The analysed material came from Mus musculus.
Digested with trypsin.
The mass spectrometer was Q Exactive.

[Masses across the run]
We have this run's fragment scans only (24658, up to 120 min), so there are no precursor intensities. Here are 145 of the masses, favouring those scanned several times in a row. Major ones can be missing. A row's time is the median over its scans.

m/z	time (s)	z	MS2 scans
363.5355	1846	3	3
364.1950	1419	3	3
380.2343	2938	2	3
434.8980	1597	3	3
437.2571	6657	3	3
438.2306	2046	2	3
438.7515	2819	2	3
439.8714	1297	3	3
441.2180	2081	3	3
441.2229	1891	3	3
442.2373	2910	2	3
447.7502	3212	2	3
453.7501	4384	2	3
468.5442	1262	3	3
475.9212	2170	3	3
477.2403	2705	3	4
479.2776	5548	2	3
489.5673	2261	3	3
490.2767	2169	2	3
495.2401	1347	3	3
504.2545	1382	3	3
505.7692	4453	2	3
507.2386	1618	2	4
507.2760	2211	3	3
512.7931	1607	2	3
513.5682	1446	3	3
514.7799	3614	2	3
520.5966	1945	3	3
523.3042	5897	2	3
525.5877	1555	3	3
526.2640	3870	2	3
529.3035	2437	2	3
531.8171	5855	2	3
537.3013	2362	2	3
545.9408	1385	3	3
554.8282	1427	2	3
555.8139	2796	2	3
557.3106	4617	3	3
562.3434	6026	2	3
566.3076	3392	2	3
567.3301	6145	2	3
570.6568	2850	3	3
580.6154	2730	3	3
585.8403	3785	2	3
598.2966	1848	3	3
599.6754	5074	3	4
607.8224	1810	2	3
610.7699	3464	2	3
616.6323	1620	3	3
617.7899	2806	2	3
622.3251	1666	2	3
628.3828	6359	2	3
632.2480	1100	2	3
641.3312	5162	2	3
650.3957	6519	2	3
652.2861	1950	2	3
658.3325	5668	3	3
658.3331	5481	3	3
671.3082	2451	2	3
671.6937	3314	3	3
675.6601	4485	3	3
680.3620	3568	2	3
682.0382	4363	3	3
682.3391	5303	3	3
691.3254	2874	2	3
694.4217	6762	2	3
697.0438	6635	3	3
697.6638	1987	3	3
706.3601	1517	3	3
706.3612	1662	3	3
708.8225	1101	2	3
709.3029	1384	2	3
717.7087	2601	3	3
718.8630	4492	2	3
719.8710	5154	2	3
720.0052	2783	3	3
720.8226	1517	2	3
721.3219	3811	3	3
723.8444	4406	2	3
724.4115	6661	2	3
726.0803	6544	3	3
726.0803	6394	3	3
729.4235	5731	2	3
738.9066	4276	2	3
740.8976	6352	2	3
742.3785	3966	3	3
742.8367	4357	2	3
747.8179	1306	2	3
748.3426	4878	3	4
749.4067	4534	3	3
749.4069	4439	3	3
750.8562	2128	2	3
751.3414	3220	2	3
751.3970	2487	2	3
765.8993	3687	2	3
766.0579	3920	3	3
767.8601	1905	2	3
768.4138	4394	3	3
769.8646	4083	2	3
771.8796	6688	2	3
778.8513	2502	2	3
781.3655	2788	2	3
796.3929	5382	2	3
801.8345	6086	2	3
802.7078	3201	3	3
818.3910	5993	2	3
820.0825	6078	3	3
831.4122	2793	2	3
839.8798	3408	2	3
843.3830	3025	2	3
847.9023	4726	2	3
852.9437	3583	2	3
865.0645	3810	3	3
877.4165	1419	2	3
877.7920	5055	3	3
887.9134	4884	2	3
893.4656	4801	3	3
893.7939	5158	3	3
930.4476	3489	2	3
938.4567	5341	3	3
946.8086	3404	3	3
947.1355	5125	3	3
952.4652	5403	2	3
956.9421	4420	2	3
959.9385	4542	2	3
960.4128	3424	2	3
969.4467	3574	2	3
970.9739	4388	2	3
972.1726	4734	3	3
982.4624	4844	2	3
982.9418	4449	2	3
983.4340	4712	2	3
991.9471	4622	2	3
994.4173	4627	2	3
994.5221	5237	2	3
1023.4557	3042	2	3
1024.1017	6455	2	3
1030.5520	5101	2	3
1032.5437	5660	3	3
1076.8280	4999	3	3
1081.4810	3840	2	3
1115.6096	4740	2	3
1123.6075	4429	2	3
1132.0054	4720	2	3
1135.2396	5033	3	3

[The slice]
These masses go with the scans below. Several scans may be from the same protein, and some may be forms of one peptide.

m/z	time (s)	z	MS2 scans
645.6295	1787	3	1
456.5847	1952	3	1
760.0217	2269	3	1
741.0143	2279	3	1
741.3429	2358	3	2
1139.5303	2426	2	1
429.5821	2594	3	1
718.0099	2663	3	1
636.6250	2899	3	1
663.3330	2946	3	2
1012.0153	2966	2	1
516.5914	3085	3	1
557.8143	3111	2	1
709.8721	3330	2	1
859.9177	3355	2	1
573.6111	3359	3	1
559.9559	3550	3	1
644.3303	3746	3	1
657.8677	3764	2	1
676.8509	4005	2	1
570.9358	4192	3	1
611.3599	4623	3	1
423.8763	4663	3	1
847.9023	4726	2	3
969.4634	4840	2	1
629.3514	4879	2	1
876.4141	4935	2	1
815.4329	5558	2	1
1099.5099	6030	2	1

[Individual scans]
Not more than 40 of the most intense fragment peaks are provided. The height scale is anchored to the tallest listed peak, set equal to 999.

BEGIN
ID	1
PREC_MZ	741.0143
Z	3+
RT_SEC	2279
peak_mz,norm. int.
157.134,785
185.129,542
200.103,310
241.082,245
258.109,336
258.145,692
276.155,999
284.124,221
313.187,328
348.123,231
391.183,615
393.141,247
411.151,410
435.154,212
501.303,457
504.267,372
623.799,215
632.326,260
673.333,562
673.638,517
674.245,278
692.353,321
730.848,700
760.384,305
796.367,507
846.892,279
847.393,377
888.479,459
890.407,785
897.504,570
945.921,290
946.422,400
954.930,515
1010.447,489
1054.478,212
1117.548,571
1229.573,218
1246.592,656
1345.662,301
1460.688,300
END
First choice: LAQESTMDVENDKQQLDEK
Confidence in the match: 99%
Source protein: Myosin-1 (Myh1, Q5SX40)
Peaks accounted for:
* 276.155 = y2
* 391.183 = y3
* 504.267 = y4
* 632.326 = y5
* 760.384 = y6
* 888.479 = y7
* 1117.548 = y9
* 1246.592 = y10
* 623.799 = y10^2+
* 1345.662 = y11
* 673.333 = y11^2+
* 1460.688 = y12
* 730.848 = y12^2+
* 796.367 = y13^2+
* 846.892 = y14^2+
* 890.407 = y15^2+
* 954.930 = y16^2+
* 1054.478 = y18^2+
* 185.129 = b2
* 313.187 = b3
* 258.145 = y2-H2O
* 1229.573 = y10-NH3
* 945.921 = y16-H2O^2+
* 946.422 = y16-NH3^2+
* 1010.447 = y17-NH3^2+
* 157.134 = a2
* 200.103 = internal AQ
* 258.109 = internal QE
* 348.123 = internal TMD
* 435.154 = internal STMD
* 847.393 = y14^2+ isotope

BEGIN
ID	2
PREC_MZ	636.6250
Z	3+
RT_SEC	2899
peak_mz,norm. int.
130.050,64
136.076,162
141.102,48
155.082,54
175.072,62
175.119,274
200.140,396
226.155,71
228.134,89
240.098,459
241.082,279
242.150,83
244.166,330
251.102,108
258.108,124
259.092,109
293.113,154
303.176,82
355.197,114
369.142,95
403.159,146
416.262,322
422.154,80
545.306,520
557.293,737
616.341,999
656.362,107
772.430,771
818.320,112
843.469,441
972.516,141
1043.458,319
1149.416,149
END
First choice: EQYEEEQEAK[Formyl]AELQR
Confidence in the match: 90%
Source protein: Myosin-1 (Myh1, Q5SX40) (or a close relative)
Peaks accounted for:
* 175.119 = y1
* 303.176 = y2
* 416.262 = y3
* 545.306 = y4
* 616.341 = y5
* 772.430 = y6
* 843.469 = y7
* 972.516 = y8
* 258.108 = b2
* 240.098 = b2-H2O
* 241.082 = b2-NH3
* 403.159 = b3-H2O
* 200.140 = internal AK[Formyl]-CO
* 228.134 = internal AK[Formyl]
* 242.150 = internal LQ
* 259.092 = internal EE
* 293.113 = internal YE
* 422.154 = internal YEE
* 136.076 = immonium Y

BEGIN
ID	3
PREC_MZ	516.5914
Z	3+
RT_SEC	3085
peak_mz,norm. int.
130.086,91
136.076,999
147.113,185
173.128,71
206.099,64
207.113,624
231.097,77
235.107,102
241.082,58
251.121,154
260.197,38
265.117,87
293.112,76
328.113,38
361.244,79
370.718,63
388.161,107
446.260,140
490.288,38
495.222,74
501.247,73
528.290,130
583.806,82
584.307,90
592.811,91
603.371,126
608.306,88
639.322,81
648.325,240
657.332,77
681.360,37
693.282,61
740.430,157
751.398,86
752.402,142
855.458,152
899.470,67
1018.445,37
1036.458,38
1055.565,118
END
First choice: AYEESLDHLETLK
Confidence in the match: 99%
Source protein: Myosin-1 (Myh1, Q5SX40)
Peaks accounted for:
* 147.113 = y1
* 260.197 = y2
* 361.244 = y3
* 490.288 = y4
* 603.371 = y5
* 740.430 = y6
* 370.718 = y6^2+
* 855.458 = y7
* 1055.565 = y9
* 528.290 = y9^2+
* 592.811 = y10^2+
* 657.332 = y11^2+
* 235.107 = b2
* 130.086 = y1-NH3
* 583.806 = y10-H2O^2+
* 648.325 = y11-H2O^2+
* 207.113 = a2
* 231.097 = internal ET
* 265.117 = internal YE-CO
* 293.112 = internal YE
* 495.222 = internal DHLE
* 136.076 = immonium Y
* 584.307 = y10-H2O^2+ isotope

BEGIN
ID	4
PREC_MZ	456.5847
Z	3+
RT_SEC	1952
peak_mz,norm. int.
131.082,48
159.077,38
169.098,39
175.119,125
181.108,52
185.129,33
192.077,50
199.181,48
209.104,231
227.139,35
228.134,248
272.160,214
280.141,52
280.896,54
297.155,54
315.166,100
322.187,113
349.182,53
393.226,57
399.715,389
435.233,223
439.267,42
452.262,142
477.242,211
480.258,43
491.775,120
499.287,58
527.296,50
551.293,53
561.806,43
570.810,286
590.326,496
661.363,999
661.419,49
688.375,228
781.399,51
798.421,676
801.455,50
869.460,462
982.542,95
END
First choice: AK[Formyl]SALAHALQSSR
Confidence in the match: 80%
Other possibilities: [Formyl]-AKSALAHALQSSR, probability 5%
Source protein: Myosin-1 (Myh1, Q5SX40)
Peaks accounted for, taking the likeliest candidate:
* 175.119 = y1
* 349.182 = y3
* 477.242 = y4
* 590.326 = y5
* 661.363 = y6
* 798.421 = y7
* 399.715 = y7^2+
* 869.460 = y8
* 435.233 = y8^2+
* 982.542 = y9
* 491.775 = y9^2+
* 527.296 = y10^2+
* 570.810 = y11^2+
* 228.134 = b2
* 315.166 = b3
* 499.287 = b5
* 781.399 = y7-NH3
* 561.806 = y11-H2O^2+
* 297.155 = b3-H2O
* 131.082 = internal SA-CO
* 159.077 = internal SA
* 181.108 = internal AH-CO
* 185.129 = internal AL
* 209.104 = internal AH
* 272.160 = internal SAL
* 280.141 = internal AHA
* 322.187 = internal LAH
* 393.226 = internal ALAH

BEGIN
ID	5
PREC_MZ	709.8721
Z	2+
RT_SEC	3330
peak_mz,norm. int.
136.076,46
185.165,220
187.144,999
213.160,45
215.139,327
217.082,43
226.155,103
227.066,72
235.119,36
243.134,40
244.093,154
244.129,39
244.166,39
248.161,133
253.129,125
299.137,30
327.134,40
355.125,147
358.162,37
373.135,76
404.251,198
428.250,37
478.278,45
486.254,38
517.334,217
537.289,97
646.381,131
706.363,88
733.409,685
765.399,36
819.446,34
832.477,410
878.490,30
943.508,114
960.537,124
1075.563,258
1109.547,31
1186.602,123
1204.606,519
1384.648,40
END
First choice: TLEDQVSELK[Formyl]TK
Confidence in the match: 90%
Source protein: Myosin-1 (Myh1, Q5SX40)
Peaks accounted for:
* 248.161 = y2
* 404.251 = y3
* 517.334 = y4
* 646.381 = y5
* 733.409 = y6
* 832.477 = y7
* 960.537 = y8
* 1075.563 = y9
* 1204.606 = y10
* 215.139 = b2
* 943.508 = y8-NH3
* 1186.602 = y10-H2O
* 187.144 = a2
* 217.082 = internal SE
* 243.134 = internal LE
* 244.093 = internal DQ
* 355.125 = internal EDQ-H2O
* 358.162 = internal LED
* 373.135 = internal EDQ
* 486.254 = internal SELK[Formyl]

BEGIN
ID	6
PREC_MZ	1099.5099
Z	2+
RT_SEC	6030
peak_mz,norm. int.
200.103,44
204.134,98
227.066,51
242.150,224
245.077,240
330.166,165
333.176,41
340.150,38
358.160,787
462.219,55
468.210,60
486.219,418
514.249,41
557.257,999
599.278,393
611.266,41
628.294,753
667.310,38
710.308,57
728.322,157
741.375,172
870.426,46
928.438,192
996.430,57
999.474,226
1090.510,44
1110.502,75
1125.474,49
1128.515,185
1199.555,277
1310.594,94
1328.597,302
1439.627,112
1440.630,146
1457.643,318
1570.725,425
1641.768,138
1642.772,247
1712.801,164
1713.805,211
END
First choice: [Formyl]-SELQAALEEAEASLEHEEGK
Confidence in the match: 90%
Source protein: Myosin-1 (Myh1, Q5SX40)
Peaks accounted for:
* 204.134 = y2
* 333.176 = y3
* 462.219 = y4
* 599.278 = y5
* 728.322 = y6
* 928.438 = y8
* 1128.515 = y10
* 1328.597 = y12
* 1457.643 = y13
* 1570.725 = y14
* 1641.768 = y15
* 1712.801 = y16
* 245.077 = b2
* 358.160 = b3
* 486.219 = b4
* 557.257 = b5
* 628.294 = b6
* 741.375 = b7
* 870.426 = b8
* 710.308 = y6-H2O
* 1110.502 = y10-H2O
* 1310.594 = y12-H2O
* 1439.627 = y13-H2O
* 227.066 = b2-H2O
* 340.150 = b3-H2O
* 468.210 = b4-H2O
* 611.266 = b6-NH3
* 330.166 = a3
* 1090.510 = precursor-H2O^2+
* 200.103 = internal QA
* 242.150 = internal LQ
* 1440.630 = y13-H2O isotope
* 1642.772 = y15 isotope
* 1713.805 = y16 isotope

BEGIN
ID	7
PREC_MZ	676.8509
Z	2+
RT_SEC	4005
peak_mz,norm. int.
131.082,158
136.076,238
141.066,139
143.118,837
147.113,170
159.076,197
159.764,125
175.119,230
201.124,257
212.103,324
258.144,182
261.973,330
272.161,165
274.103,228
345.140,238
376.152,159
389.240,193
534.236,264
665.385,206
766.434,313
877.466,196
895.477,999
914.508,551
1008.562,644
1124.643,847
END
First choice: ASADIETYLLEK
Confidence in the match: 99%
Source protein: Myosin-7 (Myh7, Q91Z83) (or a close relative)
Peaks accounted for:
* 147.113 = y1
* 389.240 = y3
* 665.385 = y5
* 766.434 = y6
* 895.477 = y7
* 1008.562 = y8
* 159.076 = b2
* 345.140 = b4
* 258.144 = y2-H2O
* 877.466 = y7-H2O
* 141.066 = b2-H2O
* 212.103 = b3-H2O
* 131.082 = a2
* 274.103 = internal SAD
* 136.076 = immonium Y

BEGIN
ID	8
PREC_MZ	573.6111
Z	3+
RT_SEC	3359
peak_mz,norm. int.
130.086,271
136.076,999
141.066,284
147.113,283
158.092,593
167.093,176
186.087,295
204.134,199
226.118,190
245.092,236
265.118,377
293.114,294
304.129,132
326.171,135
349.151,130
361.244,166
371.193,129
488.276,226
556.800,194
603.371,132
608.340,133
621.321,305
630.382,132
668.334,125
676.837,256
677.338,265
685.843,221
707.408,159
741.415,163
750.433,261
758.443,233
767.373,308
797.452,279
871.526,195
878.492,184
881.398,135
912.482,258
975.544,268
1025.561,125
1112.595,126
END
Relative to scan 3, the neutral mass is about 171.06 Da heavier. The peaks in common include that scan's y1, y3 and y5.
First choice: NAYEESLDH[Carbamidomethyl]LETLK
Confidence in the match: 75%
Source protein: Myosin-1 (Myh1, Q5SX40), if the peptide is right
Peaks accounted for:
* 147.113 = y1
* 361.244 = y3
* 603.371 = y5
* 797.452 = y6
* 912.482 = y7
* 1025.561 = y8
* 1112.595 = y9
* 556.800 = y9^2+
* 621.321 = y10^2+
* 685.843 = y11^2+
* 767.373 = y12^2+
* 186.087 = b2
* 349.151 = b3
* 130.086 = y1-NH3
* 676.837 = y11-H2O^2+
* 158.092 = a2
* 265.118 = internal YE-CO
* 293.114 = internal YE
* 136.076 = immonium Y
* 677.338 = y11-H2O^2+ isotope

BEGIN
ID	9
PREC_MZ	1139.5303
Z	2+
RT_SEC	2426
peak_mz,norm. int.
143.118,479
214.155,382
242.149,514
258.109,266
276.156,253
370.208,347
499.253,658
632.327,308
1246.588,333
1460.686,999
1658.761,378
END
First choice: [Carbamidomethyl]-LAQESTMDVENDKQQLDEK
Confidence in the match: 40%
Source protein: Myosin-1 (Myh1, Q5SX40), if the peptide is right
Peaks accounted for:
* 276.156 = y2
* 632.327 = y5
* 1246.588 = y10
* 1460.686 = y12
* 242.149 = b2
* 370.208 = b3
* 499.253 = b4
* 143.118 = a1
* 214.155 = a2
* 258.109 = internal QE

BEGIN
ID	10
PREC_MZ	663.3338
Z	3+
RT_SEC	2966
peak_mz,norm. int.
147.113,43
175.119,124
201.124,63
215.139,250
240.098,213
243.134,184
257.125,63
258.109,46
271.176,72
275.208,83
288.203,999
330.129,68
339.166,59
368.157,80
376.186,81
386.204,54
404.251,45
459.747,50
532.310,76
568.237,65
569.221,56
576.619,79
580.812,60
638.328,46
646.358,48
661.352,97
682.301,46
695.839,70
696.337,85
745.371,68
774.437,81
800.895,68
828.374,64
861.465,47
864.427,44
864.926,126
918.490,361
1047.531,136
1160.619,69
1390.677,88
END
First choice: LEQQVDDLEGSLEQEKK
Confidence in the match: 99%
Source protein: Myosin-7 (Myh7, Q91Z83) (or a close relative)
Peaks accounted for:
* 147.113 = y1
* 275.208 = y2
* 404.251 = y3
* 532.310 = y4
* 661.352 = y5
* 774.437 = y6
* 861.465 = y7
* 918.490 = y8
* 459.747 = y8^2+
* 1047.531 = y9
* 1160.619 = y10
* 580.812 = y10^2+
* 638.328 = y11^2+
* 1390.677 = y12
* 695.839 = y12^2+
* 745.371 = y13^2+
* 243.134 = b2
* 828.374 = b7
* 800.895 = y14-NH3^2+
* 864.427 = y15-H2O^2+
* 864.926 = y15-NH3^2+
* 215.139 = a2
* 201.124 = internal SL
* 240.098 = internal EQ-H2O
* 257.125 = internal QQ
* 258.109 = internal EQ
* 330.129 = internal VDD
* 386.204 = internal QEK
* 696.337 = y12^2+ isotope

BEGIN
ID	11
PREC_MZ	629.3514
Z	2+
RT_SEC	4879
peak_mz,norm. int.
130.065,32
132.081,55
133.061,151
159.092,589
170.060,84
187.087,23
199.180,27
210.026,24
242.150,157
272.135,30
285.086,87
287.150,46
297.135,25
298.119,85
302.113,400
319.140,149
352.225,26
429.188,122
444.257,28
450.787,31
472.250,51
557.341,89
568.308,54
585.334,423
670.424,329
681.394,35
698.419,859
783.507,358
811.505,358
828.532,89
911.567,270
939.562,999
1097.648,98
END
First choice: RDSLLIIQWN
Confidence in the match: 99%
Source protein: Myosin-7 (Myh7, Q91Z83)
Peaks accounted for:
* 133.061 = y1
* 319.140 = y2
* 272.135 = b2
* 472.250 = b4
* 585.334 = b5
* 698.419 = b6
* 811.505 = b7
* 939.562 = b8
* 302.113 = y2-NH3
* 429.188 = y3-H2O
* 568.308 = b5-NH3
* 681.394 = b6-NH3
* 444.257 = a4
* 557.341 = a5
* 670.424 = a6
* 783.507 = a7
* 911.567 = a8
* 242.150 = internal IQ
* 159.092 = immonium W

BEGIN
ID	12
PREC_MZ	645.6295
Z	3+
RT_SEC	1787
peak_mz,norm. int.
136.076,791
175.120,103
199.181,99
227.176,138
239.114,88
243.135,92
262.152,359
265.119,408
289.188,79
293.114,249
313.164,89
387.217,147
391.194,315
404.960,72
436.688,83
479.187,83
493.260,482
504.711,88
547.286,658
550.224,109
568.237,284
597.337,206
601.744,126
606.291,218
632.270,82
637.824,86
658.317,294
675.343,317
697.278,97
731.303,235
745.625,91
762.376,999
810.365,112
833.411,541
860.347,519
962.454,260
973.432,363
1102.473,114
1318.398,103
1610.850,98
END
First choice: YEETHAELEASQK[Formyl]ESR
Confidence in the match: 90%
Source protein: Myosin-1 (Myh1, Q5SX40)
Peaks accounted for:
* 175.120 = y1
* 262.152 = y2
* 391.194 = y3
* 547.286 = y4
* 675.343 = y5
* 762.376 = y6
* 833.411 = y7
* 962.454 = y8
* 293.114 = b2
* 731.303 = b6
* 860.347 = b7
* 973.432 = b8
* 1102.473 = b9
* 658.317 = y5-NH3
* 265.119 = a2
* 239.114 = internal TH
* 243.135 = internal EL
* 136.076 = immonium Y

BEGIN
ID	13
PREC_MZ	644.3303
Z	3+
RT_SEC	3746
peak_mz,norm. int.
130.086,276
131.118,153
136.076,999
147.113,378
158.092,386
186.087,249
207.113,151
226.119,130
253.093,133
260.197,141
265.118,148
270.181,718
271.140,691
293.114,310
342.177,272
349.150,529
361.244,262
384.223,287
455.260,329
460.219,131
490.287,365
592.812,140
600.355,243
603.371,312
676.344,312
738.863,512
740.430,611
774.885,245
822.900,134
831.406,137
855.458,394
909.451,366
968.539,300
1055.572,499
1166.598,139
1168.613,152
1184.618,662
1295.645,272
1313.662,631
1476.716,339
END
Against scan 3, the neutral mass is about 383.22 Da heavier. The peaks in common include scan 3's y2, y3, y4, y5, y6, y7, y9 and y10^2+.
First choice: IK[Formyl]NAYEESLDHLETLK
Confidence in the match: 90%
Source protein: Myosin-1 (Myh1, Q5SX40)
Peaks accounted for:
* 147.113 = y1
* 260.197 = y2
* 361.244 = y3
* 490.287 = y4
* 603.371 = y5
* 740.430 = y6
* 855.458 = y7
* 968.539 = y8
* 1055.572 = y9
* 1184.618 = y10
* 592.812 = y10^2+
* 1313.662 = y11
* 1476.716 = y12
* 738.863 = y12^2+
* 831.406 = y14^2+
* 909.451 = y15^2+
* 270.181 = b2
* 384.223 = b3
* 455.260 = b4
* 130.086 = y1-NH3
* 1166.598 = y10-H2O
* 1295.645 = y11-H2O
* 158.092 = internal NA-CO
* 186.087 = internal NA
* 253.093 = internal DH
* 265.118 = internal YE-CO
* 271.140 = internal K[Formyl]N
* 293.114 = internal YE
* 342.177 = internal K[Formyl]NA
* 349.150 = internal NAY
* 136.076 = immonium Y

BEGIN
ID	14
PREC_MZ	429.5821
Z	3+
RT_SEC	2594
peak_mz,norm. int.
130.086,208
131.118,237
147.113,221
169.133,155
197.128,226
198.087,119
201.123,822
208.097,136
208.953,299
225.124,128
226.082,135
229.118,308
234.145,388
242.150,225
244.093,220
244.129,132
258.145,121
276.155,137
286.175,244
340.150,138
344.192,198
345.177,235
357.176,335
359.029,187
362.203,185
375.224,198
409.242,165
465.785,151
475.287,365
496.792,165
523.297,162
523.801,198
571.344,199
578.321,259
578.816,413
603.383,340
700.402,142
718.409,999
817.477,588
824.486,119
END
First choice: LQDLVDKLQSK
Confidence in the match: 99%
Source protein: Myosin-1 (Myh1, Q5SX40)
Peaks accounted for:
* 147.113 = y1
* 234.145 = y2
* 362.203 = y3
* 475.287 = y4
* 603.383 = y5
* 718.409 = y6
* 817.477 = y7
* 409.242 = y7^2+
* 465.785 = y8^2+
* 523.297 = y9^2+
* 242.150 = b2
* 357.176 = b3
* 130.086 = y1-NH3
* 344.192 = y3-H2O
* 345.177 = y3-NH3
* 700.402 = y6-H2O
* 578.321 = y10-H2O^2+
* 578.816 = y10-NH3^2+
* 225.124 = b2-NH3
* 340.150 = b3-NH3
* 201.123 = internal DL-CO
* 229.118 = internal DL
* 244.093 = internal QD
* 244.129 = internal DK
* 523.801 = y9^2+ isotope

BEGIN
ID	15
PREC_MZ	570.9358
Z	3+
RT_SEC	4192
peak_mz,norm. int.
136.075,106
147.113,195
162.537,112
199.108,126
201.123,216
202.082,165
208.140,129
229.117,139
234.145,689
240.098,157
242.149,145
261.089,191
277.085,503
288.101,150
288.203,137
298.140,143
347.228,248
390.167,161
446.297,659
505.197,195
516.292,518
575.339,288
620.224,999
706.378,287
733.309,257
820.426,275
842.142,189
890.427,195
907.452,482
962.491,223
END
First choice: M[Oxidation]EIDDLASNMEVISK
Confidence in the match: 99%
Source protein: Myosin-1 (Myh1, Q5SX40)
Peaks accounted for:
* 147.113 = y1
* 234.145 = y2
* 347.228 = y3
* 446.297 = y4
* 575.339 = y5
* 706.378 = y6
* 820.426 = y7
* 907.452 = y8
* 277.085 = b2
* 390.167 = b3
* 505.197 = b4
* 620.224 = b5
* 733.309 = b6
* 890.427 = y8-NH3
* 201.123 = internal IS
* 202.082 = internal SN
* 229.117 = internal ID
* 261.089 = internal ME

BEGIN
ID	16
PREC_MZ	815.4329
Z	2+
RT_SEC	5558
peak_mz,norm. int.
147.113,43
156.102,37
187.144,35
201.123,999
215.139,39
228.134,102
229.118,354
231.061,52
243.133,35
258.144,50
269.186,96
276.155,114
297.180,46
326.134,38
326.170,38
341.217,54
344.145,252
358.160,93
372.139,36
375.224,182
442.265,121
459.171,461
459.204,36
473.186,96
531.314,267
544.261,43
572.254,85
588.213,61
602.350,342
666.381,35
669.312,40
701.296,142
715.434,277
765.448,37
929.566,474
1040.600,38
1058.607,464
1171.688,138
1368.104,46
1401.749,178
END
First choice: DIDDLELTLAK[Formyl]VEK
Confidence in the match: 90%
Source protein: Myosin-7 (Myh7, Q91Z83) (or a close relative)
Peaks accounted for:
* 147.113 = y1
* 276.155 = y2
* 375.224 = y3
* 531.314 = y4
* 602.350 = y5
* 715.434 = y6
* 929.566 = y8
* 1058.607 = y9
* 1171.688 = y10
* 1401.749 = y12
* 229.118 = b2
* 344.145 = b3
* 459.171 = b4
* 572.254 = b5
* 701.296 = b6
* 258.144 = y2-H2O
* 1040.600 = y9-H2O
* 326.134 = b3-H2O
* 201.123 = a2
* 544.261 = a5
* 187.144 = internal LT-CO
* 215.139 = internal LT
* 228.134 = internal AK[Formyl]
* 231.061 = internal DD
* 243.133 = internal LE
* 341.217 = internal LAK[Formyl]
* 358.160 = internal DLE
* 442.265 = internal TLAK[Formyl]
* 473.186 = internal DDLE

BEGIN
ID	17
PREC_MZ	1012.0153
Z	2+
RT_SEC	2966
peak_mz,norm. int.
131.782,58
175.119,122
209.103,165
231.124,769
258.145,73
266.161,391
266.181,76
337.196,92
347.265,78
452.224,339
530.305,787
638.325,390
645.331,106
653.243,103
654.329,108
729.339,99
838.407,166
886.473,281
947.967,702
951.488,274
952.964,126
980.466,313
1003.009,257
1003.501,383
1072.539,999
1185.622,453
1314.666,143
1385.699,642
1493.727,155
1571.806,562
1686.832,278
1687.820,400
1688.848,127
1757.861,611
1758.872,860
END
First choice: KHADSVAELGEQIDNLQR
Confidence in the match: 99%
Source protein: Myosin-7 (Myh7, Q91Z83) (or a close relative)
Peaks accounted for:
* 175.119 = y1
* 530.305 = y4
* 645.331 = y5
* 886.473 = y7
* 1072.539 = y9
* 1185.622 = y10
* 1314.666 = y11
* 1385.699 = y12
* 1571.806 = y14
* 1686.832 = y15
* 1757.861 = y16
* 947.967 = y17^2+
* 266.161 = b2
* 337.196 = b3
* 452.224 = b4
* 638.325 = b6
* 838.407 = b8
* 951.488 = b9
* 1493.727 = b14
* 1003.009 = precursor-H2O^2+
* 1003.501 = precursor-NH3^2+
* 209.103 = internal HA
* 258.145 = internal SVA
* 1758.872 = y16 isotope

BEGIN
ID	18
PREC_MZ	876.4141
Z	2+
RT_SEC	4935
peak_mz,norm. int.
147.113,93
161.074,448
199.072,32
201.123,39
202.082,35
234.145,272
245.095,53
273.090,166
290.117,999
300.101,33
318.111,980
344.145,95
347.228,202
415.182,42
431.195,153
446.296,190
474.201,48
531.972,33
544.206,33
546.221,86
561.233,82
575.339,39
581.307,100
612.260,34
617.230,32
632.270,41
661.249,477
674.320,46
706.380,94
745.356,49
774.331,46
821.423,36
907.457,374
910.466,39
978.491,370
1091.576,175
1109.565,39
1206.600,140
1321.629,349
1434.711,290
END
Relative to scan 15, this peptide measures about 41.03 Da heavier. Recurring here: that scan's y1, y2, y3, y4, y5, y6 and y8. Shifted by that mass: scan 15's b2 to 318.111, b3 to 431.195, b4 to 546.221, b5 to 661.249, b6 to 774.331.
First choice: [Carbamidomethyl]-MEIDDLASNMEVISK
Confidence in the match: 60%
Other possibilities: ME[Carbamidomethyl]IDDLASNMEVISK, probability 5%; M[Carbamidomethyl]EIDDLASNMEVISK, probability 5%
Source protein: Myosin-1 (Myh1, Q5SX40), if the peptide is right
Peaks accounted for, taking the likeliest candidate:
* 147.113 = y1
* 234.145 = y2
* 347.228 = y3
* 446.296 = y4
* 575.339 = y5
* 706.380 = y6
* 907.457 = y8
* 978.491 = y9
* 1091.576 = y10
* 1206.600 = y11
* 1321.629 = y12
* 1434.711 = y13
* 318.111 = b2
* 431.195 = b3
* 546.221 = b4
* 661.249 = b5
* 774.331 = b6
* 300.101 = b2-H2O
* 161.074 = a1
* 290.117 = a2
* 201.123 = internal IS
* 202.082 = internal SN
* 344.145 = internal IDD
* 415.182 = internal DDLA
* 474.201 = internal NMEV

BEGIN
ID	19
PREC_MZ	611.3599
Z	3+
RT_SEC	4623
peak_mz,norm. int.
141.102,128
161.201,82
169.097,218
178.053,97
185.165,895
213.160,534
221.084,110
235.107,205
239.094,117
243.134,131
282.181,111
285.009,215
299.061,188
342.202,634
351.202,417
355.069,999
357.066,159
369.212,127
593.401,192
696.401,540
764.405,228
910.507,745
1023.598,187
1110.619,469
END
First choice: VLEVPALSLGGAIGSAHLK
Confidence in the match: 90%
Source protein: Synemin (Synm, Q70IV5)
Peaks accounted for:
* 910.507 = y10
* 1023.598 = y11
* 1110.619 = y12
* 696.401 = y15^2+
* 213.160 = b2
* 342.202 = b3
* 185.165 = a2
* 141.102 = internal PA-CO
* 169.097 = internal PA
* 243.134 = internal LE
* 282.181 = internal PAL
* 369.212 = internal PALS

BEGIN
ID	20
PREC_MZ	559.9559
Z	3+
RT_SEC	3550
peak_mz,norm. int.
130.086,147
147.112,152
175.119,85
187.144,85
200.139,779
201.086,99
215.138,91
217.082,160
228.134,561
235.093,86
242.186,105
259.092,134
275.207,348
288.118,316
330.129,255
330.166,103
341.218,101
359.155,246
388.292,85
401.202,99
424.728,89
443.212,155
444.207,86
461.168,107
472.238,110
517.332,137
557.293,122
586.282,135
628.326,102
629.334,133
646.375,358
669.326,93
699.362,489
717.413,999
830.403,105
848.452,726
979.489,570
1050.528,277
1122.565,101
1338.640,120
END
First choice: [Formyl]-KAITDAAMMAEELKK
Confidence in the match: 85%
Other possibilities: K[Formyl]AITDAAMMAEELKK, probability 5%
Source protein: Myosin-7 (Myh7, Q91Z83) (or a close relative)
Peaks accounted for, taking the likeliest candidate:
* 147.112 = y1
* 275.207 = y2
* 388.292 = y3
* 517.332 = y4
* 646.375 = y5
* 717.413 = y6
* 848.452 = y7
* 424.728 = y7^2+
* 979.489 = y8
* 1050.528 = y9
* 669.326 = y12^2+
* 228.134 = b2
* 341.218 = b3
* 557.293 = b5
* 628.326 = b6
* 699.362 = b7
* 830.403 = b8
* 130.086 = y1-NH3
* 200.139 = a2
* 187.144 = internal IT-CO
* 201.086 = internal AE
* 215.138 = internal IT
* 217.082 = internal TD
* 242.186 = internal LK
* 259.092 = internal EE
* 288.118 = internal TDA
* 330.129 = internal AEE
* 330.166 = internal ITD
* 359.155 = internal TDAA
* 401.202 = internal AITD
* 443.212 = internal AEEL
* 461.168 = internal MAEE

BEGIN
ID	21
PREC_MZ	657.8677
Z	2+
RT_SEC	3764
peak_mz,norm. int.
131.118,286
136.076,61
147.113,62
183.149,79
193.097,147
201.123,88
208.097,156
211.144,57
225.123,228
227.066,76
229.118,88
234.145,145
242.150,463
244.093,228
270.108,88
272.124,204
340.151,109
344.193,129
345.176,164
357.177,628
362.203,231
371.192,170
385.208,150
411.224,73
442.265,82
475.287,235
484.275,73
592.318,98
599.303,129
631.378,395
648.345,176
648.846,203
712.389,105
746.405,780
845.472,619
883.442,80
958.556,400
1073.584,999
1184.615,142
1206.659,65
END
Compared with scan 14, this peptide measures about 28.00 Da heavier. The peaks in common include scan 14's b2, b3, y1, y2, y3 and y4. Shifted by that mass: that scan's y5 to 631.378, y6 to 746.405, y7 to 845.472.
First choice: LQDLVDK[Formyl]LQSK
Confidence in the match: 90%
Source protein: Myosin-1 (Myh1, Q5SX40)
Peaks accounted for:
* 147.113 = y1
* 234.145 = y2
* 362.203 = y3
* 475.287 = y4
* 631.378 = y5
* 746.405 = y6
* 845.472 = y7
* 958.556 = y8
* 1073.584 = y9
* 242.150 = b2
* 357.177 = b3
* 344.193 = y3-H2O
* 345.176 = y3-NH3
* 1184.615 = y10-NH3
* 592.318 = y10-H2O^2+
* 225.123 = b2-NH3
* 340.151 = b3-NH3
* 201.123 = internal DL-CO
* 229.118 = internal DL
* 244.093 = internal QD
* 272.124 = internal DK[Formyl]
* 371.192 = internal VDK[Formyl]
* 385.208 = internal DK[Formyl]L
* 484.275 = internal LVDK[Formyl]

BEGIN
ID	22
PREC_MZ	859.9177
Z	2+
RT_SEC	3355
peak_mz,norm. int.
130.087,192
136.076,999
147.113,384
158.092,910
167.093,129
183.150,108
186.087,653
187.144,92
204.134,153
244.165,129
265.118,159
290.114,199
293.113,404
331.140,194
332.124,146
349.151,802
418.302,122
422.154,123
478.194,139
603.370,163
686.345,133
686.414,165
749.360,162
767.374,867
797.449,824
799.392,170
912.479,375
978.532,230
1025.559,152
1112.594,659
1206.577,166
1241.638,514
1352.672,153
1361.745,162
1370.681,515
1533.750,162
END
First choice: NAYEESLDH[Carbamidomethyl]LETLK
Confidence in the match: 75%
Source protein: Myosin-1 (Myh1, Q5SX40), if the peptide is right
Peaks accounted for:
* 147.113 = y1
* 603.370 = y5
* 797.449 = y6
* 912.479 = y7
* 1025.559 = y8
* 1112.594 = y9
* 1241.638 = y10
* 1370.681 = y11
* 1533.750 = y12
* 767.374 = y12^2+
* 186.087 = b2
* 349.151 = b3
* 478.194 = b4
* 130.087 = y1-NH3
* 1352.672 = y11-H2O
* 331.140 = b3-H2O
* 332.124 = b3-NH3
* 158.092 = a2
* 265.118 = internal YE-CO
* 293.113 = internal YE
* 422.154 = internal YEE
* 136.076 = immonium Y

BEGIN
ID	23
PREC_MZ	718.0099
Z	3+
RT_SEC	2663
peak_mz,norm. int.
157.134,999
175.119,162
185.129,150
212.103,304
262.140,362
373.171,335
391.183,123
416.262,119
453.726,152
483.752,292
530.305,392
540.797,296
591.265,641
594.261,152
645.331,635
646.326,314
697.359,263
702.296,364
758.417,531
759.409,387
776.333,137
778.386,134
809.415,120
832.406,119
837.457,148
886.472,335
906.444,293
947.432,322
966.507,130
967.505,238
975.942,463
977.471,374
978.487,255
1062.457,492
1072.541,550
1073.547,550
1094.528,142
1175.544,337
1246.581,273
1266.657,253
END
First choice: ALQEAHQQALDDLQAEEDK
Confidence in the match: 99%
Source protein: Myosin-7 (Myh7, Q91Z83) (or a close relative)
Peaks accounted for:
* 262.140 = y2
* 391.183 = y3
* 591.265 = y5
* 832.406 = y7
* 947.432 = y8
* 1062.457 = y9
* 1175.544 = y10
* 1246.581 = y11
* 185.129 = b2
* 778.386 = b7
* 906.444 = b8
* 453.726 = b8^2+
* 373.171 = y3-H2O
* 702.296 = y6-NH3
* 975.942 = y17-NH3^2+
* 1073.547 = b10-NH3
* 157.134 = a2
Another precursor seems to contribute: KKHADSVAELGEQIDNLQR (3+), giving y1 175.119, y3 416.262, y4 530.305, y5 645.331, y6 758.417, b8 837.457, y7 886.472, b9 966.507, y9 1072.541

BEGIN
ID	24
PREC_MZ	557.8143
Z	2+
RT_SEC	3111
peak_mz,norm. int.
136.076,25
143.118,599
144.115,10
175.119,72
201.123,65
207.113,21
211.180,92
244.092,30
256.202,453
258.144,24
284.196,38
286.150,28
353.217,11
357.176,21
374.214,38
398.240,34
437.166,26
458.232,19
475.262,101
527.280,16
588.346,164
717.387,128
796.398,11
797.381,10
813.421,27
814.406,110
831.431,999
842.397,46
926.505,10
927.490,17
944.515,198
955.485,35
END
First choice: [Carbamidomethyl]-LINELTAQR
Confidence in the match: 85%
Source protein: Myosin-1 (Myh1, Q5SX40) (or a close relative)
Peaks accounted for:
* 175.119 = y1
* 374.214 = y3
* 475.262 = y4
* 588.346 = y5
* 717.387 = y6
* 831.431 = y7
* 944.515 = y8
* 284.196 = b2
* 398.240 = b3
* 527.280 = b4
* 286.150 = y2-NH3
* 458.232 = y4-NH3
* 813.421 = y7-H2O
* 814.406 = y7-NH3
* 926.505 = y8-H2O
* 927.490 = y8-NH3
* 143.118 = a1
* 256.202 = a2
* 244.092 = internal NE
* 357.176 = internal INE

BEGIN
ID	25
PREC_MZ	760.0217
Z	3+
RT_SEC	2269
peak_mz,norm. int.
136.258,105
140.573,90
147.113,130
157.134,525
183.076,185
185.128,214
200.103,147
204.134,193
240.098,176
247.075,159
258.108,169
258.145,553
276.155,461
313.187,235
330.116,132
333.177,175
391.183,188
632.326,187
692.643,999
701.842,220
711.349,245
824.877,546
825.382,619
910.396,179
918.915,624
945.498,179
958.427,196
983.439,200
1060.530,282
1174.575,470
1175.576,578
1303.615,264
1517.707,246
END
Against scan 1, the neutral mass is about 57.02 Da heavier. Recurring here: that scan's b2, b3, y2, y3 and y5. Shifted by that mass, divided by the ion's charge: scan 1's y7 to 945.498, y9 to 1174.575, y10 to 1303.615, y11^2+ to 701.842, y12 to 1517.707.
First choice: LAQESTMDVENDK[Carbamidomethyl]QQLDEK
Confidence in the match: 70%
Source protein: Myosin-1 (Myh1, Q5SX40), if the peptide is right
Peaks accounted for:
* 147.113 = y1
* 276.155 = y2
* 391.183 = y3
* 632.326 = y5
* 945.498 = y7
* 1060.530 = y8
* 1174.575 = y9
* 1303.615 = y10
* 701.842 = y11^2+
* 1517.707 = y12
* 824.877 = y13^2+
* 918.915 = y15^2+
* 983.439 = y16^2+
* 185.128 = b2
* 313.187 = b3
* 258.145 = y2-H2O
* 910.396 = y15-NH3^2+
* 958.427 = b9-NH3
* 157.134 = a2
* 200.103 = internal AQ
* 240.098 = internal QE-H2O
* 247.075 = internal MD
* 258.108 = internal QE
* 825.382 = y13^2+ isotope
* 1175.576 = y9 isotope

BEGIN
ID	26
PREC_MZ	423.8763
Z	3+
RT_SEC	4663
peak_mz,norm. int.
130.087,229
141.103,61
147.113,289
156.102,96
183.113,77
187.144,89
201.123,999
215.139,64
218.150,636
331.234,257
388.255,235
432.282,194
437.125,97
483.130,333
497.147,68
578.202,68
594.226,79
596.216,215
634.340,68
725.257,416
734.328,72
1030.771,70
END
First choice: DIDDLELTLAK + an aluminium ion in place of three protons (+23.958 Da) (site open)
Confidence in the match: 90%
Source protein: Myosin-7 (Myh7, Q91Z83) (or a close relative)
Peaks accounted for:
* 147.113 = y1
* 218.150 = y2
* 331.234 = y3
* 432.282 = y4
* 483.130 = b4
* 596.216 = b5
* 725.257 = b6
* 130.087 = y1-NH3
* 201.123 = y2-NH3
* 578.202 = b5-H2O
* 187.144 = internal LT-CO
* 215.139 = internal LT

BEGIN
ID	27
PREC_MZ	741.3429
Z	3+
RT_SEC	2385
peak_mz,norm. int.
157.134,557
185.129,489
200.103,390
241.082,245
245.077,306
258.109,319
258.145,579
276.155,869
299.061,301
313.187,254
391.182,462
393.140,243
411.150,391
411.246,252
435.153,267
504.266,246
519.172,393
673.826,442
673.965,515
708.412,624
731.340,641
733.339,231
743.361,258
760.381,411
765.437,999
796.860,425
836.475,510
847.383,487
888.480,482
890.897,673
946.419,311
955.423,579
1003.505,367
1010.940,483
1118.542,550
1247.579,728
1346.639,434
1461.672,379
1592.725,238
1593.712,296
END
Compared with scan 1, this peptide measures about 0.99 Da heavier. Shared peaks include that scan's b2, b3, y2, y3, y4, y6 and y7. Moved by the same mass, divided by the ion's charge: scan 1's y9 to 1118.542, y10 to 1247.579, y11 to 1346.639, y11^2+ to 673.826, y12 to 1461.672.
First choice: LAQESTMDVEN[Deamidated]DKQQLDEK
Confidence in the match: 99%
Source protein: Myosin-1 (Myh1, Q5SX40)
Peaks accounted for:
* 276.155 = y2
* 391.182 = y3
* 504.266 = y4
* 760.381 = y6
* 888.480 = y7
* 1003.505 = y8
* 1118.542 = y9
* 1247.579 = y10
* 1346.639 = y11
* 673.826 = y11^2+
* 1461.672 = y12
* 731.340 = y12^2+
* 1592.725 = y13
* 796.860 = y13^2+
* 847.383 = y14^2+
* 890.897 = y15^2+
* 955.423 = y16^2+
* 185.129 = b2
* 313.187 = b3
* 258.145 = y2-H2O
* 743.361 = y6-NH3
* 946.419 = y16-H2O^2+
* 1010.940 = y17-NH3^2+
* 157.134 = a2
* 200.103 = internal AQ
* 245.077 = internal EN[Deamidated]
* 258.109 = internal QE
* 435.153 = internal STMD

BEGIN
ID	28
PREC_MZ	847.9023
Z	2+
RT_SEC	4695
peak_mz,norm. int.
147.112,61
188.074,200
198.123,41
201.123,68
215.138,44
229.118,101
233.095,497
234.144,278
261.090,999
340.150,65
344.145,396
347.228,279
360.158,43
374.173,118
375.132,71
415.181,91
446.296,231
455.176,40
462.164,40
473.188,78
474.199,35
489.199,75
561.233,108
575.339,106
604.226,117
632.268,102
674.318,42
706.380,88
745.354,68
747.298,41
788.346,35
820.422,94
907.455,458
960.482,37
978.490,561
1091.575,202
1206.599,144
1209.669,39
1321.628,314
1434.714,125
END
Relative to scan 15, this peptide measures about 16.00 Da lighter. The peaks in common include that scan's y1, y2, y3, y4, y5, y6, y7 and y8. Moved by the same mass: scan 15's b2 to 261.090, b3 to 374.173, b4 to 489.199, b5 to 604.226.
First choice: MEIDDLASNMEVISK
Confidence in the match: 99%
Source protein: Myosin-1 (Myh1, Q5SX40)
Peaks accounted for:
* 147.112 = y1
* 234.144 = y2
* 347.228 = y3
* 446.296 = y4
* 575.339 = y5
* 706.380 = y6
* 820.422 = y7
* 907.455 = y8
* 978.490 = y9
* 1091.575 = y10
* 1206.599 = y11
* 1321.628 = y12
* 1434.714 = y13
* 261.090 = b2
* 374.173 = b3
* 489.199 = b4
* 604.226 = b5
* 788.346 = b7
* 960.482 = y9-H2O
* 233.095 = a2
* 201.123 = internal IS
* 229.118 = internal ID
* 344.145 = internal IDD
* 360.158 = internal MEV
* 375.132 = internal NME
* 415.181 = internal DDLA
* 462.164 = internal SNME
* 473.188 = internal EIDD
* 474.199 = internal NMEV

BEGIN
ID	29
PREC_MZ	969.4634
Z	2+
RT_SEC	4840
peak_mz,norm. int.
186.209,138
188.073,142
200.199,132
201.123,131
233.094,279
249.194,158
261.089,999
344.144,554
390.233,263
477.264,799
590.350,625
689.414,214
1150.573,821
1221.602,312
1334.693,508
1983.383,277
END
Against scan 28, the neutral mass is about 243.12 Da heavier. Recurring here: scan 28's b2. Moved by the same mass: that scan's y1 to 390.233 (y3 here), y2 to 477.264 (y4 here), y3 to 590.350 (y5 here), y4 to 689.414 (y6 here), y8 to 1150.573 (y10 here).
First choice: MEIDDLASNMEVISK[Formyl]SK
Confidence in the match: 85%
Source protein: Myosin-1 (Myh1, Q5SX40)
Peaks accounted for:
* 390.233 = y3
* 477.264 = y4
* 590.350 = y5
* 689.414 = y6
* 1150.573 = y10
* 1221.602 = y11
* 1334.693 = y12
* 261.089 = b2
* 233.094 = a2
* 201.123 = internal IS
* 344.144 = internal IDD

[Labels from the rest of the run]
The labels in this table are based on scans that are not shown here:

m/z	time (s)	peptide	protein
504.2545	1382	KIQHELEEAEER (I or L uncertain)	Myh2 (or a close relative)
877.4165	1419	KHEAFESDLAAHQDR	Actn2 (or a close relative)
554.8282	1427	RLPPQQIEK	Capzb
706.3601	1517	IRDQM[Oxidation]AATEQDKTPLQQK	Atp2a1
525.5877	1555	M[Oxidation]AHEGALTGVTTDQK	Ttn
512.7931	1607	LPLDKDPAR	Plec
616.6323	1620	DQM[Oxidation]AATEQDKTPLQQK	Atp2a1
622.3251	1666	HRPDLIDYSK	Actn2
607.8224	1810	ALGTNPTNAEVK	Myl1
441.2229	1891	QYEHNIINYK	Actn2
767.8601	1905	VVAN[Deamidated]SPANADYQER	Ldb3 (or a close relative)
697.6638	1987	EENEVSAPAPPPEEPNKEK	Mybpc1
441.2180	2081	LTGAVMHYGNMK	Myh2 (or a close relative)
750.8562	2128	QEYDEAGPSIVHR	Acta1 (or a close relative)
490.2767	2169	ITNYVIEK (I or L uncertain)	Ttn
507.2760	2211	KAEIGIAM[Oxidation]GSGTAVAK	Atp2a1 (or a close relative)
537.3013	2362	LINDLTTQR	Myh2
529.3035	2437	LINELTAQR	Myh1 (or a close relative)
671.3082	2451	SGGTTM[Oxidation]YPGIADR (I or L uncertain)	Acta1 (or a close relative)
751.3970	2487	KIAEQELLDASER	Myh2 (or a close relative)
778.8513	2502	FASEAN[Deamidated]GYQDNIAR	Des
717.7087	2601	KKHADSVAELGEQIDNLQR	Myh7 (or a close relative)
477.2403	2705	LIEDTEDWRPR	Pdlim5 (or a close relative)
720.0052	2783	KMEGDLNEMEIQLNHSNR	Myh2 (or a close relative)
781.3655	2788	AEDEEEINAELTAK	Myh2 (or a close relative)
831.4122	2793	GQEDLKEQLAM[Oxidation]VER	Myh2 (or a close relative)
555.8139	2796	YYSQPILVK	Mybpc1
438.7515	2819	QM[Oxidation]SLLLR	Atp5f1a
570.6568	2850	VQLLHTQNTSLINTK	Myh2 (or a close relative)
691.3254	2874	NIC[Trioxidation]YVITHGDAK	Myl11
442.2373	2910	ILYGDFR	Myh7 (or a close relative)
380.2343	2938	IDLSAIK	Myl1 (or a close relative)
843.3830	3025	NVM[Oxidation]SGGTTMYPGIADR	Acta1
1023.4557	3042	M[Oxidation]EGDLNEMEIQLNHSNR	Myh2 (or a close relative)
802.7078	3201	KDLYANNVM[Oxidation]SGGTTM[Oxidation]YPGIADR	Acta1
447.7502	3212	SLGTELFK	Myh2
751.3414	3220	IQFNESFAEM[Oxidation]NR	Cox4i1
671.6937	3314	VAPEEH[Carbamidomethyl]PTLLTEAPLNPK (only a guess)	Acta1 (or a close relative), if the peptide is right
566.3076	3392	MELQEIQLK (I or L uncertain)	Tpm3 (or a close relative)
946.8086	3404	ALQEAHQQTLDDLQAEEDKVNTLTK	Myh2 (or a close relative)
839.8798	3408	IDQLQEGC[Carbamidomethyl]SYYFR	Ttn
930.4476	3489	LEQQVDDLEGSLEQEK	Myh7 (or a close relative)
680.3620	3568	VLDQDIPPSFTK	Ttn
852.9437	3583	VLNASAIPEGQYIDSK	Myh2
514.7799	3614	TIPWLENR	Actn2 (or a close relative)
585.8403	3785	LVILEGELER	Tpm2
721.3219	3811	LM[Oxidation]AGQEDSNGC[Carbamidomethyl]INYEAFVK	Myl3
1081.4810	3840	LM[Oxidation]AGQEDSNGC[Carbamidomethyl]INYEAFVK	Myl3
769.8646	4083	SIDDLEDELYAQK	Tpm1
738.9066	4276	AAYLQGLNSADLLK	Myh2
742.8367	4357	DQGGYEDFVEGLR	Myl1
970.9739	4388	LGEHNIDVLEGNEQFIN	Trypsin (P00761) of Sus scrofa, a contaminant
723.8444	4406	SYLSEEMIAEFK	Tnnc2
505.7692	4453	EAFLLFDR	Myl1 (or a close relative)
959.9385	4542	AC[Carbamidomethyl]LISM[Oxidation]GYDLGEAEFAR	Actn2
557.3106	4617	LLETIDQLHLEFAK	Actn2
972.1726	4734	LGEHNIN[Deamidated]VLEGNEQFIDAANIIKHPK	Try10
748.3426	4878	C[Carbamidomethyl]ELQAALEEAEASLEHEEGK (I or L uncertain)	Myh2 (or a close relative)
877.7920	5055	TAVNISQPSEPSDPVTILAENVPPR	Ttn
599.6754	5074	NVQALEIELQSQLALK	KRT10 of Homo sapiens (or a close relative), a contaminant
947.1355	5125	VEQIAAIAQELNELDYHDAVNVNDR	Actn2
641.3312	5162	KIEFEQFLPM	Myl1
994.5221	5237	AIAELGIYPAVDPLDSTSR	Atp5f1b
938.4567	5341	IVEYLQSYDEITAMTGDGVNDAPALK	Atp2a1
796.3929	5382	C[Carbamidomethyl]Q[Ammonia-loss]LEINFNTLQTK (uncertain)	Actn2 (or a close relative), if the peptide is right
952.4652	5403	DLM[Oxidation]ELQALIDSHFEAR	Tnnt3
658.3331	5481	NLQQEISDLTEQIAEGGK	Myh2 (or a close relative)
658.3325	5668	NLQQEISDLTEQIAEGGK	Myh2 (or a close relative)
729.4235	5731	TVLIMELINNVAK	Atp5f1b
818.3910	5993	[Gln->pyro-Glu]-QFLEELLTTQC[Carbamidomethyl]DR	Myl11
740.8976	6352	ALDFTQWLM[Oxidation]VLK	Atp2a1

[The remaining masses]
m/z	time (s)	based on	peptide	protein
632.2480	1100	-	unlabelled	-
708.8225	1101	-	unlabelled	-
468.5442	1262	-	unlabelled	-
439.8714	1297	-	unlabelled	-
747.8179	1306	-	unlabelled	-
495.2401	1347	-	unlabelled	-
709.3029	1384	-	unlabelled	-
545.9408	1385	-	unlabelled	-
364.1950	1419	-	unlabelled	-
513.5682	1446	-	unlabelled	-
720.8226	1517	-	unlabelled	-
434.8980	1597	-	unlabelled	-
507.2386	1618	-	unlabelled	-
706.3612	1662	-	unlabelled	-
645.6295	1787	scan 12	YEETHAELEASQK[Formyl]ESR	Myh1
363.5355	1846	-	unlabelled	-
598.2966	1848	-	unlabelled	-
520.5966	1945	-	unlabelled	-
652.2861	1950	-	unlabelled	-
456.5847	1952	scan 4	AK[Formyl]SALAHALQSSR (site uncertain)	Myh1
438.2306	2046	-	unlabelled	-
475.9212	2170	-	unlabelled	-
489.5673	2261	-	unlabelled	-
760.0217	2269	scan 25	LAQESTMDVENDK[Carbamidomethyl]QQLDEK (uncertain)	Myh1, if the peptide is right
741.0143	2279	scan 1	LAQESTMDVENDKQQLDEK	Myh1
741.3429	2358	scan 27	LAQESTMDVEN[Deamidated]DKQQLDEK	Myh1
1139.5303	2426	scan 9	[Carbamidomethyl]-LAQESTMDVENDKQQLDEK (only a guess)	Myh1, if the peptide is right
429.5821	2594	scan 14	LQDLVDKLQSK	Myh1
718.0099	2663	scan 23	ALQEAHQQALDDLQAEEDK	Myh7 (or a close relative)
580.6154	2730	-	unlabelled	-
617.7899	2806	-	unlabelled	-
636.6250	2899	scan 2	EQYEEEQEAK[Formyl]AELQR	Myh1 (or a close relative)
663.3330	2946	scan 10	LEQQVDDLEGSLEQEKK	Myh7 (or a close relative)
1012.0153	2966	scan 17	KHADSVAELGEQIDNLQR	Myh7 (or a close relative)
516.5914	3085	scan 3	AYEESLDHLETLK	Myh1
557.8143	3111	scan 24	[Carbamidomethyl]-LINELTAQR	Myh1 (or a close relative)
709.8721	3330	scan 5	TLEDQVSELK[Formyl]TK	Myh1
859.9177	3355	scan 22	NAYEESLDH[Carbamidomethyl]LETLK (uncertain)	Myh1, if the peptide is right
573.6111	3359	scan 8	NAYEESLDH[Carbamidomethyl]LETLK (uncertain)	Myh1, if the peptide is right
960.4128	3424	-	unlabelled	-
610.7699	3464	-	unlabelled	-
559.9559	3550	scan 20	[Formyl]-KAITDAAMMAEELKK (site uncertain)	Myh7 (or a close relative)
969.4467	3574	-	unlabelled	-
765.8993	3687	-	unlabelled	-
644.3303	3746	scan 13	IK[Formyl]NAYEESLDHLETLK	Myh1
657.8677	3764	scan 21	LQDLVDK[Formyl]LQSK	Myh1
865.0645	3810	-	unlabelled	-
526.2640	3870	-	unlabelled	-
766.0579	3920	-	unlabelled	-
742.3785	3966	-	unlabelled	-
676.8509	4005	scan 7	ASADIETYLLEK	Myh7 (or a close relative)
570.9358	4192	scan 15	M[Oxidation]EIDDLASNMEVISK	Myh1
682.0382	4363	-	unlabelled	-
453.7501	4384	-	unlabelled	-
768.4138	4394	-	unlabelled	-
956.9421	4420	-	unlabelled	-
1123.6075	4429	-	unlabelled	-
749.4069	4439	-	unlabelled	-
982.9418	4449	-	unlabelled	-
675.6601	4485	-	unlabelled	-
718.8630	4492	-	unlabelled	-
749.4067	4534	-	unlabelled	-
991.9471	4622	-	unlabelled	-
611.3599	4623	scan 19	VLEVPALSLGGAIGSAHLK	Synm
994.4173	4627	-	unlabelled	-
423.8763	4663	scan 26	DIDDLELTLAK + an aluminium ion in place of three protons (+23.958 Da) (site open)	Myh7 (or a close relative)
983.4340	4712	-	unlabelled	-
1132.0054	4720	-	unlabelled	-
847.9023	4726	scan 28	MEIDDLASNMEVISK	Myh1
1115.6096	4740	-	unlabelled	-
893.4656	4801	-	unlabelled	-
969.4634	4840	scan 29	MEIDDLASNMEVISK[Formyl]SK	Myh1
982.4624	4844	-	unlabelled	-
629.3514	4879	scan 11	RDSLLIIQWN	Myh7
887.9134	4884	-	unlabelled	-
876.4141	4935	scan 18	[Carbamidomethyl]-MEIDDLASNMEVISK (uncertain)	Myh1, if the peptide is right
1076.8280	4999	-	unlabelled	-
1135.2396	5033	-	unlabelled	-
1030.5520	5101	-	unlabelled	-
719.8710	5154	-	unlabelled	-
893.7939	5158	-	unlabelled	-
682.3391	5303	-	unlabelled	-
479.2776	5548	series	likely a PEG-type polymer or detergent, in a series with steps of C2H4O	-
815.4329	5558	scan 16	DIDDLELTLAK[Formyl]VEK	Myh7 (or a close relative)
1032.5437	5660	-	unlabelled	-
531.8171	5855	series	likely a PEG-type polymer or detergent, in a series with steps of C2H4O	-
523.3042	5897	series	likely a PEG-type polymer or detergent, in a series with steps of C2H4O	-
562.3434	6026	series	likely a PEG-type polymer or detergent, in a series with steps of C2H4O	-
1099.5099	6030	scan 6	[Formyl]-SELQAALEEAEASLEHEEGK	Myh1
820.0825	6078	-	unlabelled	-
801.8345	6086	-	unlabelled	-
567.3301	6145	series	likely a PEG-type polymer or detergent, in a series with steps of C2H4O	-
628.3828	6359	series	likely a PEG-type polymer or detergent, in a series with steps of C2H4O	-
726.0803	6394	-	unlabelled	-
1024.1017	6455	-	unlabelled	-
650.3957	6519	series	likely a PEG-type polymer or detergent, in a series with steps of C2H4O	-
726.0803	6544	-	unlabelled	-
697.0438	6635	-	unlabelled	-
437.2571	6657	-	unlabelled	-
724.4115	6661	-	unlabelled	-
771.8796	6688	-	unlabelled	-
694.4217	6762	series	likely a PEG-type polymer or detergent, in a series with steps of C2H4O	-

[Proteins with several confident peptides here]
- Scans 1, 2, 3, 4, 5, 6, 12, 13, 14, 15, 21, 24, 27, 28 and 29: 12 peptides of Myosin-1 (Myh1, Q5SX40). These scans cover residues 1068-1086, 1233-1249, 1258-1269, 1276-1284, 1332-1344, 1352-1366, 1467-1482, 1491-1506, 1545-1564 and 1871-1881 of its 1942 residues. 2 of the peptides could also come from a close relative. Scans 8, 9, 18, 22 and 25 may belong here too.
- Scans 7, 10, 11, 16, 17, 20, 23 and 26: 8 peptides of Myosin-7 (Myh7, Q91Z83). These scans cover residues 259-270, 808-817, 953-966, 998-1016, 1027-1043, 1195-1212 and 1757-1771 of its 1935 residues. 7 of the peptides could also come from a close relative.